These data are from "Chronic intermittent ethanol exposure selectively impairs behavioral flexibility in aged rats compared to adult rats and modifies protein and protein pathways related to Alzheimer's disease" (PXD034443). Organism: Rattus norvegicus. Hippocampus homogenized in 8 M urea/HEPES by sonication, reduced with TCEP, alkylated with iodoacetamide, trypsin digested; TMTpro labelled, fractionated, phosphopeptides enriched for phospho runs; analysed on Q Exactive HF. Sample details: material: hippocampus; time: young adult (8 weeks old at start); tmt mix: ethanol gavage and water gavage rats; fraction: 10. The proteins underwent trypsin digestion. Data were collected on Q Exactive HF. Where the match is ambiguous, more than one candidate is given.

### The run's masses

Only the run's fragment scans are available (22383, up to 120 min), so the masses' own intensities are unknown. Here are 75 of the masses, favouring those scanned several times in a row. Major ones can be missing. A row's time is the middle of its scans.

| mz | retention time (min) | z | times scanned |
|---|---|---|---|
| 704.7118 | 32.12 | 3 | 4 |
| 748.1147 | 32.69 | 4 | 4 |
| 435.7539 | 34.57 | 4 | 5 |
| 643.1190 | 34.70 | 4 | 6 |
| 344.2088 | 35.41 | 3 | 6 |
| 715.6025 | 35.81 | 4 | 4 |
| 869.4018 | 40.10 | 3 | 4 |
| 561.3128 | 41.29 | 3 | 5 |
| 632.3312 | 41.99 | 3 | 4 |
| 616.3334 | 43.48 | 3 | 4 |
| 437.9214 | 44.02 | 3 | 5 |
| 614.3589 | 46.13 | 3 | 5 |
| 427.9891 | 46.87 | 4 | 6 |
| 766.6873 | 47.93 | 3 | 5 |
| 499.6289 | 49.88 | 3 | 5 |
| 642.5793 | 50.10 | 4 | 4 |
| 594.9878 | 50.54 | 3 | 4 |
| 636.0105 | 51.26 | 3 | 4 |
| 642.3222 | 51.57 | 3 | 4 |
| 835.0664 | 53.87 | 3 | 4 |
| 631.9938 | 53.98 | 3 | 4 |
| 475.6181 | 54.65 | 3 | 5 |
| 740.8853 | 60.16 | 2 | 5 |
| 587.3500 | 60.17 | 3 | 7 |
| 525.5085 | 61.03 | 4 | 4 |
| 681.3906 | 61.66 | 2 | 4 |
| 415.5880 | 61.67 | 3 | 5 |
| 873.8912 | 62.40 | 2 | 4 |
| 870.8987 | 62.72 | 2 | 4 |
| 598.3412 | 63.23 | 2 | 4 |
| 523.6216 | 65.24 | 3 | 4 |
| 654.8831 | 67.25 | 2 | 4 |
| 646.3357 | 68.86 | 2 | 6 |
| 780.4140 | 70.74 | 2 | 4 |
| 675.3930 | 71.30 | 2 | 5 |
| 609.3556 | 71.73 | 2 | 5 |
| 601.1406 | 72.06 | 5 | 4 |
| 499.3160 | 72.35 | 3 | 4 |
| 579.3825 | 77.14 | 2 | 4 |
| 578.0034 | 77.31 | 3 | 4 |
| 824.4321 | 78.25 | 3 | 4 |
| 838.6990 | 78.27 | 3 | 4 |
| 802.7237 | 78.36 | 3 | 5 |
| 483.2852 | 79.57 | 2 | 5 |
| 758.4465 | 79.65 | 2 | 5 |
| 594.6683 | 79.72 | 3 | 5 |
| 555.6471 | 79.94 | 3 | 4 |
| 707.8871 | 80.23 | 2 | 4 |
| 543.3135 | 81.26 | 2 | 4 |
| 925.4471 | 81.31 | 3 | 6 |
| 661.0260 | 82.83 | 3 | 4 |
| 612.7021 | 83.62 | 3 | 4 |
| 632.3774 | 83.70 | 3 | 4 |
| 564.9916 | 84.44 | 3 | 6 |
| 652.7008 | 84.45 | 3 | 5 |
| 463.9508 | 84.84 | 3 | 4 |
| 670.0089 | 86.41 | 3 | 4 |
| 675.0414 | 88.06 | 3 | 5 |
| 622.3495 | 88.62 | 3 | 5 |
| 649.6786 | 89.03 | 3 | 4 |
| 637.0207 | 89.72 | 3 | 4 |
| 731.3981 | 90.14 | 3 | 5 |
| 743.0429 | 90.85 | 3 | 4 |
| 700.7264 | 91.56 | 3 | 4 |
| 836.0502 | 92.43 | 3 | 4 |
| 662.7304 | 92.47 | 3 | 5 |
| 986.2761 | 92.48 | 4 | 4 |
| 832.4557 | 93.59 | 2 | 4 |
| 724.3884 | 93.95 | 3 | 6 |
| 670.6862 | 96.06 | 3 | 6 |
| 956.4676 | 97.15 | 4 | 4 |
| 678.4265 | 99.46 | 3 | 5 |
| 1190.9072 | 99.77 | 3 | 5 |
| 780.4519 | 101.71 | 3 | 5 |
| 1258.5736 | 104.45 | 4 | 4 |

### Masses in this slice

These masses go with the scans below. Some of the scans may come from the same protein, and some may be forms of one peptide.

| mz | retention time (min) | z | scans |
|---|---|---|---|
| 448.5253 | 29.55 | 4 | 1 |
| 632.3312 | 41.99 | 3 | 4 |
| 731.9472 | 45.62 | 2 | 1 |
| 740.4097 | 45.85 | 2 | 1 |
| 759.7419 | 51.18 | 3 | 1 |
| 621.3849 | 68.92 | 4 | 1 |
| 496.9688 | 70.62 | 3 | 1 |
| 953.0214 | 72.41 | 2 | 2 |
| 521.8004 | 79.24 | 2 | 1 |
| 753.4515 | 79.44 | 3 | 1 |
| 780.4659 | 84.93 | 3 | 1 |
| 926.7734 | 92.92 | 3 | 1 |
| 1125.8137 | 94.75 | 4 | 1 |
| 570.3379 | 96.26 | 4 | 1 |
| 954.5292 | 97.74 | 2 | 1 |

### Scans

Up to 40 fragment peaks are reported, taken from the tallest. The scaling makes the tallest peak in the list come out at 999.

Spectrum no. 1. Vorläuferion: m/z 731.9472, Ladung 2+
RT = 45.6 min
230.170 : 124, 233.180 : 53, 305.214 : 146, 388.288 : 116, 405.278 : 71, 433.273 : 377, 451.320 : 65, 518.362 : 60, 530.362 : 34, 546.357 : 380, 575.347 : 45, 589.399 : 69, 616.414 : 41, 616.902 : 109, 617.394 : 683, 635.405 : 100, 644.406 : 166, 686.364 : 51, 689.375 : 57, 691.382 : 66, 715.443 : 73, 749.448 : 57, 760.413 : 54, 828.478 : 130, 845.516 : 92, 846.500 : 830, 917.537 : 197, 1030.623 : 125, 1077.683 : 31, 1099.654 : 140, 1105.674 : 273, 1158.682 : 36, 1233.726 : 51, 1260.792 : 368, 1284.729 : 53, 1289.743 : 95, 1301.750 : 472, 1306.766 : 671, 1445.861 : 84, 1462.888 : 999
Marked peaks:
| m/z | ion |
|---|---|
| 635.405 | y3 |
| 749.448 | y4 |
| 846.500 | y5 |
| 917.537 | y6 |
| 1030.623 | y7 |
| 433.273 | b1 |
| 546.357 | b2 |
| 617.394 | b3 |
| 1260.792 | b6 |
| 405.278 | a1 |
| 518.362 | a2 |
| 589.399 | a3 |
| 1462.888 | prec |
| 530.362 | internal-K[TMTpro]P |
| 644.406 | internal-PNK[TMTpro] |
| 715.443 | internal-APNK[TMTpro] |
| 305.214 | cleaved tag |
Peptide matches:
- [TMTpro]-QLAPNK[TMTpro]PS 99%
From: Rho-associated protein kinase 2 (Rock2, Q62868)

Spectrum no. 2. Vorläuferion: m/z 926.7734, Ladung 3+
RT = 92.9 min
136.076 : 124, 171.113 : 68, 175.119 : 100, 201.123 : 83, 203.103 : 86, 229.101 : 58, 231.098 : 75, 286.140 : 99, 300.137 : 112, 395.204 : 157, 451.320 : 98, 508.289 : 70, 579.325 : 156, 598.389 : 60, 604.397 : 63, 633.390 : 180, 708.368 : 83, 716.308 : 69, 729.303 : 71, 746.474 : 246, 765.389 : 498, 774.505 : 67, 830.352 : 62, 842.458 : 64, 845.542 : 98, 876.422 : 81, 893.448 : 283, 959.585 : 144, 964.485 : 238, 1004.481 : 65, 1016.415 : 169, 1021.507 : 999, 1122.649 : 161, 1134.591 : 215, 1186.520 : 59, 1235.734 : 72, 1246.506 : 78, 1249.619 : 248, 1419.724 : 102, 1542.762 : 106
Marked peaks:
| m/z | ion |
|---|---|
| 175.119 | y1 |
| 395.204 | y3 |
| 508.289 | y4 |
| 579.325 | y5 |
| 708.368 | y6 |
| 765.389 | y7 |
| 893.448 | y8 |
| 964.485 | y9 |
| 1021.507 | y10 |
| 1134.591 | y11 |
| 1249.619 | y12 |
| 1419.724 | y14 |
| 231.098 | b2 |
| 716.308 | b6 |
| 830.352 | b7 |
| 1246.506 | b11 |
| 876.422 | y8-NH3 |
| 1004.481 | y10-NH3 |
| 203.103 | a2 |
| 171.113 | internal-LG |
| 229.101 | internal-PM |
| 286.140 | internal-DLG |
| 300.137 | internal-PMA |
| 729.303 | internal-PMAWNE |
| 136.076 | Imm-Y |
Peptide matches:
- TEPMAWNETADLGLDIGAQGEALGYR 99%
From: Catenin beta-1 (Ctnnb1, Q9WU82)

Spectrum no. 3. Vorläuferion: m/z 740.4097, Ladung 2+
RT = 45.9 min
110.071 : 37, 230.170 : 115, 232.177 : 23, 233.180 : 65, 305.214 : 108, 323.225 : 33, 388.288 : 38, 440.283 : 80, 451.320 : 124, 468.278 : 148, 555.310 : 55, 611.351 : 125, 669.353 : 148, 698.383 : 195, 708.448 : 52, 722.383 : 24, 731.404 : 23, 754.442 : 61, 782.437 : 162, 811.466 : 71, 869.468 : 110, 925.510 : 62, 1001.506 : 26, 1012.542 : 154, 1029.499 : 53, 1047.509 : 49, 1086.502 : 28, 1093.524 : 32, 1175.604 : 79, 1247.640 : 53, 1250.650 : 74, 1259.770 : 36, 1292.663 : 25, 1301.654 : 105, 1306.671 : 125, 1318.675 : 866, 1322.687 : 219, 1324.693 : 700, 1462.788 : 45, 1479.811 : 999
Marked peaks:
| m/z | ion |
|---|---|
| 451.320 | y1 |
| 611.351 | y2 |
| 698.383 | y3 |
| 811.466 | y4 |
| 925.510 | y5 |
| 1012.542 | y6 |
| 468.278 | b1 |
| 555.310 | b2 |
| 669.353 | b3 |
| 782.437 | b4 |
| 869.468 | b5 |
| 1029.499 | b6 |
| 440.283 | a1 |
| 754.442 | a4 |
| 1001.506 | a6 |
| 731.404 | prec-H2O^2+ |
| 1479.811 | prec |
| 305.214 | cleaved tag |
Peptide matches:
- [TMTpro]-YSNLSC[Carbamidomethyl]K[TMTpro] 99%
From: Palmitoyl thioesterase CPT1C (Cpt1c, F1LN46)

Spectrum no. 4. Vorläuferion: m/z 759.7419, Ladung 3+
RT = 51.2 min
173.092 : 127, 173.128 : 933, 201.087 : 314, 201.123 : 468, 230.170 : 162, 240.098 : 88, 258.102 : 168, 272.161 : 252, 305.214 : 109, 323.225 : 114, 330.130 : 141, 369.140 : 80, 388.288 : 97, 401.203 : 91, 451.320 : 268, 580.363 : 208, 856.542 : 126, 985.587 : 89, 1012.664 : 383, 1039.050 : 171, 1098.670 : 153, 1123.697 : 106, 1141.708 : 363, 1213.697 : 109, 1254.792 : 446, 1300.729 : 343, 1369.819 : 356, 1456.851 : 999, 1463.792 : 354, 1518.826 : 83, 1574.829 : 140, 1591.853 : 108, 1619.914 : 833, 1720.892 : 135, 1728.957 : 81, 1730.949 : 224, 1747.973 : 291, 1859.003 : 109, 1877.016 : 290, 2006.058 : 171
Marked peaks:
| m/z | ion |
|---|---|
| 451.320 | y1 |
| 580.363 | y2 |
| 1012.664 | y3 |
| 1141.708 | y4 |
| 1254.792 | y5 |
| 1369.819 | y6 |
| 1456.851 | y7 |
| 1619.914 | y8 |
| 1747.973 | y9 |
| 1877.016 | y10 |
| 2006.058 | y11 |
| 1039.050 | y12^2+ |
| 201.123 | b2 |
| 272.161 | b3 |
| 401.203 | b4 |
| 1123.697 | y4-H2O |
| 1730.949 | y9-NH3 |
| 1859.003 | y10-H2O |
| 173.128 | a2 |
| 173.092 | internal-AE-CO |
| 201.087 | internal-AE |
| 330.130 | internal-AEE |
| 305.214 | cleaved tag |
Peptide matches:
- SIAEEQYSDLEK[TMTpro]EK[TMTpro] 99%
From: Rho-associated protein kinase 2 (Rock2, Q62868)

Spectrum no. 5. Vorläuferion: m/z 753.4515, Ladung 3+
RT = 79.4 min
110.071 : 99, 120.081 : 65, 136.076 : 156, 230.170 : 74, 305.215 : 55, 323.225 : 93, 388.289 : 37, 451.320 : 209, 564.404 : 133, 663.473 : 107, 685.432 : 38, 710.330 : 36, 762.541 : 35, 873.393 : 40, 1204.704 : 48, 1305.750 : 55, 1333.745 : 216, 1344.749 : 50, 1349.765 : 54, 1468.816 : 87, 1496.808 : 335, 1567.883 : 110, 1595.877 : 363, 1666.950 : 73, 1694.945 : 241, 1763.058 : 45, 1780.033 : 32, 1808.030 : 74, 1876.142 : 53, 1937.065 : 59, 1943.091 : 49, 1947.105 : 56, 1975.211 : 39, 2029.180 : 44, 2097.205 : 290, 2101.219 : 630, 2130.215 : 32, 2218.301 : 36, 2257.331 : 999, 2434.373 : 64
Marked peaks:
| m/z | ion |
|---|---|
| 451.320 | y1 |
| 564.404 | y2 |
| 663.473 | y3 |
| 762.541 | y4 |
| 1204.704 | b7 |
| 1333.745 | b8 |
| 1496.808 | b9 |
| 1595.877 | b10 |
| 1694.945 | b11 |
| 1808.030 | b12 |
| 685.432 | b3-NH3 |
| 1305.750 | a8 |
| 1468.816 | a9 |
| 1567.883 | a10 |
| 1666.950 | a11 |
| 1780.033 | a12 |
| 136.076 | Imm-Y |
| 305.215 | cleaved tag |
Peptide matches:
- [TMTpro]-QLRPLYEEYVVLK[TMTpro] 99%
From: Angiotensin-converting enzyme 2 (Ace2, Q5EGZ1)

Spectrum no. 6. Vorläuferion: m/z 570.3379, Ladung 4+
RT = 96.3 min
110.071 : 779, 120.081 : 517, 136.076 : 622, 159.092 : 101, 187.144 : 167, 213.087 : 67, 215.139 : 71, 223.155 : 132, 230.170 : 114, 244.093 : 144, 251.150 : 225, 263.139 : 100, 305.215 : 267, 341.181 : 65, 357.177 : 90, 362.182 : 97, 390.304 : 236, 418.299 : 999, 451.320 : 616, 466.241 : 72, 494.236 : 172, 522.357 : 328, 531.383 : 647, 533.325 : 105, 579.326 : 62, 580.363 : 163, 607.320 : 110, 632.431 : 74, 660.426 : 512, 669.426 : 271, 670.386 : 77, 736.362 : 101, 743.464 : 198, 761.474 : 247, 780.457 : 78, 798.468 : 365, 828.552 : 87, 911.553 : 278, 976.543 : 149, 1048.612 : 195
Marked peaks:
| m/z | ion |
|---|---|
| 451.320 | y1 |
| 522.357 | y2 |
| 669.426 | y3 |
| 798.468 | y4 |
| 911.553 | y5 |
| 1048.612 | y6 |
| 418.299 | b1 |
| 531.383 | b2 |
| 660.426 | b3 |
| 761.474 | b4 |
| 780.457 | y4-H2O |
| 743.464 | b4-H2O |
| 390.304 | a1 |
| 632.431 | a3 |
| 187.144 | internal-TI-CO |
| 215.139 | internal-TI |
| 223.155 | internal-LH-CO |
| 244.093 | internal-DQ |
| 251.150 | internal-LH |
| 357.177 | internal-IDQ |
| 494.236 | internal-DQLH |
| 110.071 | Imm-H |
| 120.081 | Imm-F |
| 305.215 | cleaved tag |
Peptide matches:
- [TMTpro]-LLETIDQLHLEFAK[TMTpro] 99%
From: Actinin alpha 2 (Actn2, A0A8I6ARF4)

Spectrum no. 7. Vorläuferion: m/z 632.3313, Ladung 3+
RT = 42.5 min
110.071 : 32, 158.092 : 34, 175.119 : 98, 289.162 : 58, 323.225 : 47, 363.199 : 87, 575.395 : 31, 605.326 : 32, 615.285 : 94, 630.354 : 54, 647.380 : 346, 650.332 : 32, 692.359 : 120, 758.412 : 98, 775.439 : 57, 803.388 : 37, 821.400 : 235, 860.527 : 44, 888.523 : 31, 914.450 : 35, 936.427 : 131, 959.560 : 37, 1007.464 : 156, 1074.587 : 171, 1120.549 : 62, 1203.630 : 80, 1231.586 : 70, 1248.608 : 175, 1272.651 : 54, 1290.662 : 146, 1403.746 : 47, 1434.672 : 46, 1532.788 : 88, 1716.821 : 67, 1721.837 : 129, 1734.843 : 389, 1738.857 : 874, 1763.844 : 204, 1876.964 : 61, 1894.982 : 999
Marked peaks:
| m/z | ion |
|---|---|
| 175.119 | y1 |
| 363.199 | y3 |
| 605.326 | y5 |
| 692.359 | y6 |
| 821.400 | y7 |
| 936.427 | y8 |
| 1007.464 | y9 |
| 1120.549 | y10 |
| 1248.608 | y11 |
| 1434.672 | y13 |
| 647.380 | b3 |
| 775.439 | b4 |
| 888.523 | b5 |
| 959.560 | b6 |
| 1074.587 | b7 |
| 1203.630 | b8 |
| 1290.662 | b9 |
| 1403.746 | b10 |
| 1532.788 | b11 |
| 158.092 | y1-NH3 |
| 803.388 | y7-H2O |
| 1231.586 | y11-NH3 |
| 630.354 | b3-NH3 |
| 758.412 | b4-NH3 |
| 1272.651 | b9-H2O |
| 860.527 | a5 |
| 1894.982 | prec |
Peptide matches:
- [TMTpro]-RADQLADESLESTR 99%
From: Synaptosomal-associated protein 25 (Snap25, P60881)

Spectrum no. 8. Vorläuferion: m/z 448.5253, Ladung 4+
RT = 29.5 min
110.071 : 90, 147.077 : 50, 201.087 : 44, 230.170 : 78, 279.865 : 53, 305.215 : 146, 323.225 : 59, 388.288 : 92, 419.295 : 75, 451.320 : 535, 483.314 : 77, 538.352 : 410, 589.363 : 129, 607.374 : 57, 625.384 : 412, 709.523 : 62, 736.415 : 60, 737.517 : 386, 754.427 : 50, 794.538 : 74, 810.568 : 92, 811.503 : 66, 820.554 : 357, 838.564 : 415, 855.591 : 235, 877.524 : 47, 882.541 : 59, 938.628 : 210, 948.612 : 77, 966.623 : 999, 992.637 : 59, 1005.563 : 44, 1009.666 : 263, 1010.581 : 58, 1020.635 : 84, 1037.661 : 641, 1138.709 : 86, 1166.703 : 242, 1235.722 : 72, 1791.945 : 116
Marked peaks:
| m/z | ion |
|---|---|
| 451.320 | y1 |
| 538.352 | y2 |
| 625.384 | y3 |
| 754.427 | y4 |
| 737.517 | b1 |
| 838.564 | b2 |
| 966.623 | b3 |
| 1037.661 | b4 |
| 1166.703 | b5 |
| 607.374 | y3-H2O |
| 736.415 | y4-H2O |
| 820.554 | b2-H2O |
| 948.612 | b3-H2O |
| 1020.635 | b4-NH3 |
| 1235.722 | b6-H2O |
| 709.523 | a1 |
| 810.568 | a2 |
| 938.628 | a3 |
| 1009.666 | a4 |
| 1138.709 | a5 |
| 201.087 | internal-AE |
| 305.215 | cleaved tag |
Peptide matches:
- [TMTpro]-K[TMTpro]TQAESSK[TMTpro] 99%
From: Rho-associated protein kinase 2 (Rock2, Q62868)

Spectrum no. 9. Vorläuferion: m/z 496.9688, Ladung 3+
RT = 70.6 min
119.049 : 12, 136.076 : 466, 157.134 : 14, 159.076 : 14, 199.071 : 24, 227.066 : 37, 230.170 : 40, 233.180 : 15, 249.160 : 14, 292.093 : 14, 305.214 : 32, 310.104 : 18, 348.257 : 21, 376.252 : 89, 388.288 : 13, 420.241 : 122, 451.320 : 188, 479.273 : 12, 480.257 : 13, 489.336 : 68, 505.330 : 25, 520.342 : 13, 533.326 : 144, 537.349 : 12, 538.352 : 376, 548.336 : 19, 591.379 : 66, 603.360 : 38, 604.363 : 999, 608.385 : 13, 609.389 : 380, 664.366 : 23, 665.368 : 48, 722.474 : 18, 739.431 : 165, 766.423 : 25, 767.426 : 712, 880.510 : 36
Marked peaks:
| m/z | ion |
|---|---|
| 451.320 | y1 |
| 538.352 | y2 |
| 609.389 | y3 |
| 722.474 | y4 |
| 376.252 | b1 |
| 489.336 | b2 |
| 604.363 | b3 |
| 767.426 | b4 |
| 880.510 | b5 |
| 520.342 | y2-H2O |
| 591.379 | y3-H2O |
| 348.257 | a1 |
| 739.431 | a4 |
| 159.076 | internal-AS |
| 136.076 | Imm-Y |
| 305.214 | cleaved tag |
Peptide matches:
- [TMTpro]-ALDYIASK[TMTpro] 99%
From: Actinin alpha 2 (Actn2, A0A8I6ARF4)

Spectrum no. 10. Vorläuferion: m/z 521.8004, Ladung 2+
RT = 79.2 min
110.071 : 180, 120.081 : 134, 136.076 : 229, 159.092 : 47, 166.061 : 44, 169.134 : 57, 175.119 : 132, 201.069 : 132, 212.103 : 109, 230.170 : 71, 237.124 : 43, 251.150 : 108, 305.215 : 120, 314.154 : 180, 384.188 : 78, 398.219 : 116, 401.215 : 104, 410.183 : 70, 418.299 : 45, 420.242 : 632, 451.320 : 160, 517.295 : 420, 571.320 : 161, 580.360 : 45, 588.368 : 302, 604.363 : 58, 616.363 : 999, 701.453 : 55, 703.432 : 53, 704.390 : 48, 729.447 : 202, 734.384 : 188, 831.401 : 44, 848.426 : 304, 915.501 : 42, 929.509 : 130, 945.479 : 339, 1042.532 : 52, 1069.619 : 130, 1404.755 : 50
Marked peaks: no assignments
Peptide matches: no confident match

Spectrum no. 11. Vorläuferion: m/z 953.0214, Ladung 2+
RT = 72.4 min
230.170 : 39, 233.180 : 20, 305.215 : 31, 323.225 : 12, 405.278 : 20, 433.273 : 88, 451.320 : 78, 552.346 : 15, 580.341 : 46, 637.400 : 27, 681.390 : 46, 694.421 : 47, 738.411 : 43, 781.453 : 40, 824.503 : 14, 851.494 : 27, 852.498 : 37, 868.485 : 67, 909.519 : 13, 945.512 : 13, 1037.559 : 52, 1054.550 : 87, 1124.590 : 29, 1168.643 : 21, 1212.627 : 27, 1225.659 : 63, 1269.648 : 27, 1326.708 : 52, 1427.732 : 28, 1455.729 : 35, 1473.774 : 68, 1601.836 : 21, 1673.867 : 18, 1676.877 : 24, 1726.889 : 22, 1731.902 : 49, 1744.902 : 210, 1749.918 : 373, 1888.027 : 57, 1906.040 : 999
Marked peaks:
| m/z | ion |
|---|---|
| 451.320 | y1 |
| 637.400 | y2 |
| 694.421 | y3 |
| 781.453 | y4 |
| 868.485 | y5 |
| 1054.550 | y7 |
| 433.273 | b1 |
| 580.341 | b2 |
| 681.390 | b3 |
| 738.411 | b4 |
| 851.494 | b5 |
| 1037.559 | b7 |
| 1124.590 | b8 |
| 405.278 | a1 |
| 552.346 | a2 |
| 305.215 | cleaved tag |
Peptide matches:
- [TMTpro]-QFTGLGESSGWK[TMTpro] 99%
From: Palmitoyl thioesterase CPT1C (Cpt1c, F1LN46)

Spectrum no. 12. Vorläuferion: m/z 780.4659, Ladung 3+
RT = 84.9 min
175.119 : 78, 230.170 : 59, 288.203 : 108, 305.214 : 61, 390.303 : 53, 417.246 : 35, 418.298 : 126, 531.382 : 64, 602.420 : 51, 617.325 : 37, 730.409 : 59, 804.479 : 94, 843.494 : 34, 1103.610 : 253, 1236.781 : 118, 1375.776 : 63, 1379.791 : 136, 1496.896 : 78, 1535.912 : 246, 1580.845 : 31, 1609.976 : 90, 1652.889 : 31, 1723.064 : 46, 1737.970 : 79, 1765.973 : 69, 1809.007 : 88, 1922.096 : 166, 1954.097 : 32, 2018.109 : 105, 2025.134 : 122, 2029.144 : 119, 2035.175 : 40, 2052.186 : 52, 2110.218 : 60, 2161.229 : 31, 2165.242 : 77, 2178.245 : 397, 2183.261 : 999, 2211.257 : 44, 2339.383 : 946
Marked peaks:
| m/z | ion |
|---|---|
| 175.119 | y1 |
| 288.203 | y2 |
| 417.246 | y3 |
| 617.325 | y5 |
| 730.409 | y6 |
| 843.494 | y7 |
| 1103.610 | y9 |
| 1535.912 | y10 |
| 1737.970 | y12 |
| 1809.007 | y13 |
| 1922.096 | y14 |
| 418.298 | b1 |
| 531.382 | b2 |
| 602.420 | b3 |
| 804.479 | b5 |
| 1236.781 | b6 |
| 1496.896 | b8 |
| 1609.976 | b9 |
| 1723.064 | b10 |
| 2052.186 | b13 |
| 2035.175 | b13-NH3 |
| 390.303 | a1 |
| 2339.383 | prec |
| 305.214 | cleaved tag |
Peptide matches:
- [TMTpro]-ILASDK[TMTpro]PYILAEELR 99%
From: Actinin alpha 2 (Actn2, A0A8I6ARF4)

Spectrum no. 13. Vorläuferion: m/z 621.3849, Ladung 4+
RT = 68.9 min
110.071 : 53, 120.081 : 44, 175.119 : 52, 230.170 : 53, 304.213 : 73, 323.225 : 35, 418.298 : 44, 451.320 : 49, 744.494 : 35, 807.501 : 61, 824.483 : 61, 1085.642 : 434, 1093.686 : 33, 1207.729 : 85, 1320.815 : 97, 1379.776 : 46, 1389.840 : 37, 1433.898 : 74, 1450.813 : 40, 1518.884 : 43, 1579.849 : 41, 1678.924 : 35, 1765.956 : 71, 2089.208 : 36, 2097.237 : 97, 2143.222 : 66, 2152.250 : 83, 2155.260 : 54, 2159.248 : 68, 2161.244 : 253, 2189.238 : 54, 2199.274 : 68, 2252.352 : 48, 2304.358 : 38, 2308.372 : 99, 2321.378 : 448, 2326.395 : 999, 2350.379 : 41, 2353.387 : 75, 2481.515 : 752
Marked peaks:
| m/z | ion |
|---|---|
| 175.119 | y1 |
| 304.213 | y2^2+ |
| 807.501 | y4 |
| 1389.840 | y9 |
| 1518.884 | y10 |
| 1093.686 | b4 |
| 1207.729 | b5 |
| 1320.815 | b6 |
| 1433.898 | b7 |
Peptide matches:
- [TMTpro]-QK[TMTpro]VENLLLEAEK[TMTpro]R 90%
From: Rho-associated protein kinase 2 (Rock2, Q62868)

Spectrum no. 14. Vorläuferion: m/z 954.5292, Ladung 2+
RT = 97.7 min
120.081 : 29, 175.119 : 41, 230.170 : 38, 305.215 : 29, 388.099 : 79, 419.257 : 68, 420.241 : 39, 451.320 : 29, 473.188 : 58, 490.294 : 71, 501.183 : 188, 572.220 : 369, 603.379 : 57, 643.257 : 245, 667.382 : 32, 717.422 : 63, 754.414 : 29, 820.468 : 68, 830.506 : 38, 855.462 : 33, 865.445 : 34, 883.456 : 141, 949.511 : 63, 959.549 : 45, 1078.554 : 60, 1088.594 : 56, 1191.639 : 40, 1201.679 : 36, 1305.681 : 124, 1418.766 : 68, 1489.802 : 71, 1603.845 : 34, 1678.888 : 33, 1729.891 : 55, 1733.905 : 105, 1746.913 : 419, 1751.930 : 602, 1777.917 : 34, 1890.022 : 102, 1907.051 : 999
Marked peaks:
| m/z | ion |
|---|---|
| 175.119 | y1 |
| 820.468 | y7 |
| 949.511 | y8 |
| 1078.554 | y9 |
| 1191.639 | y10 |
| 1305.681 | y11 |
| 1418.766 | y12 |
| 1489.802 | y13 |
| 419.257 | b1 |
| 490.294 | b2 |
| 603.379 | b3 |
| 717.422 | b4 |
| 830.506 | b5 |
| 959.549 | b6 |
| 1088.594 | b7 |
| 1201.679 | b8 |
| 120.081 | Imm-F |
| 305.215 | cleaved tag |
Peptide matches:
- [TMTpro]-NAINIEELFQGISR 99%
From: Ras-related protein Rab-31 (Rab31, Q6GQP4)

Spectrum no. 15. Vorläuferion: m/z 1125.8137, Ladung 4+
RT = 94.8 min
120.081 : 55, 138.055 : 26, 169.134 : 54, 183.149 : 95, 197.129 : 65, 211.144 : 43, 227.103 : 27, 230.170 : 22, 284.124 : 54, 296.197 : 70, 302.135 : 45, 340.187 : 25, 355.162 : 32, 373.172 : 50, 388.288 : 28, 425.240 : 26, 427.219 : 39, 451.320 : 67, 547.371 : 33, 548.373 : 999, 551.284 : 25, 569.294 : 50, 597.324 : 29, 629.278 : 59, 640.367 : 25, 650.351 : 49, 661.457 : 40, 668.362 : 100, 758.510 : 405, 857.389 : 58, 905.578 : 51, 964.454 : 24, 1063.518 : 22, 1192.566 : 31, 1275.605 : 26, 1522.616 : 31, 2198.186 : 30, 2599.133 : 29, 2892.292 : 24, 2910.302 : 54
Marked peaks:
| m/z | ion |
|---|---|
| 451.320 | y1 |
| 548.373 | y2 |
| 661.457 | y3 |
| 758.510 | y4 |
| 905.578 | y5 |
| 2198.186 | y14 |
| 302.135 | b3 |
| 373.172 | b4 |
| 569.294 | b6 |
| 668.362 | b7 |
| 284.124 | b3-H2O |
| 355.162 | b4-H2O |
| 551.284 | b6-H2O |
| 650.351 | b7-H2O |
| 640.367 | a7 |
| 169.134 | internal-PV-CO |
| 183.149 | internal-PI-CO |
| 197.129 | internal-PV |
| 211.144 | internal-PI |
| 227.103 | internal-PE |
| 296.197 | internal-PVV |
| 340.187 | internal-PEL |
| 425.240 | internal-VVPE |
| 427.219 | internal-PELS |
| 629.278 | internal-PELSSD |
| 120.081 | Imm-F |
Peptide matches:
- ETAAPVVPELSSDIDSSNFDDIEDDK[TMTpro]GDVETFPIPK[TMTpro] 90%
From: Rho-associated protein kinase 2 (Rock2, Q62868)

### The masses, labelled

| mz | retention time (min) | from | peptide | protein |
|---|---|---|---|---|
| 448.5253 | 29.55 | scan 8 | [TMTpro]-K[TMTpro]TQAESSK[TMTpro] | Rock2 |
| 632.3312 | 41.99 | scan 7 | [TMTpro]-RADQLADESLESTR | Snap25 |
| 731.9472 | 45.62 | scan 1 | [TMTpro]-QLAPNK[TMTpro]PS | Rock2 |
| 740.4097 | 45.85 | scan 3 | [TMTpro]-YSNLSC[Carbamidomethyl]K[TMTpro] | Cpt1c |
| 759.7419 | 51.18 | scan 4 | SIAEEQYSDLEK[TMTpro]EK[TMTpro] | Rock2 |
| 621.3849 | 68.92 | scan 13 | [TMTpro]-QK[TMTpro]VENLLLEAEK[TMTpro]R | Rock2 |
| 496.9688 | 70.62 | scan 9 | [TMTpro]-ALDYIASK[TMTpro] | Actn2 |
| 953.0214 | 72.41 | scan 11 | [TMTpro]-QFTGLGESSGWK[TMTpro] | Cpt1c |
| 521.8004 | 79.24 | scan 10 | not assigned | - |
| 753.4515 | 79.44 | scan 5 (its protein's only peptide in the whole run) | [TMTpro]-QLRPLYEEYVVLK[TMTpro] | Ace2 (rests on one peptide) |
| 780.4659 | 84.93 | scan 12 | [TMTpro]-ILASDK[TMTpro]PYILAEELR | Actn2 |
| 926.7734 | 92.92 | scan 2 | TEPMAWNETADLGLDIGAQGEALGYR | Ctnnb1 |
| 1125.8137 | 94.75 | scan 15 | ETAAPVVPELSSDIDSSNFDDIEDDK[TMTpro]GDVETFPIPK[TMTpro] | Rock2 |
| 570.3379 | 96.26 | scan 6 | [TMTpro]-LLETIDQLHLEFAK[TMTpro] | Actn2 |
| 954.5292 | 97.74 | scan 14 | [TMTpro]-NAINIEELFQGISR | Rab31 |

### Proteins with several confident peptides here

- Scans 1, 4, 8, 13 and 15: 5 peptides of Rho-associated protein kinase 2 (Rock2, Q62868). These scans cover residues 366-401, 583-590, 748-760, 930-943 and 1381-1388 of its 1388 residues.
- Scans 3 and 11: 2 peptides of Palmitoyl thioesterase CPT1C (Cpt1c, F1LN46). These scans cover residues 770-788 of its 801 residues.
- Scans 6, 9 and 12: 3 peptides of Actinin alpha 2 (Actn2, A0A8I6ARF4). These scans cover residues 177-184, 584-597 and 911-925 of its 968 residues.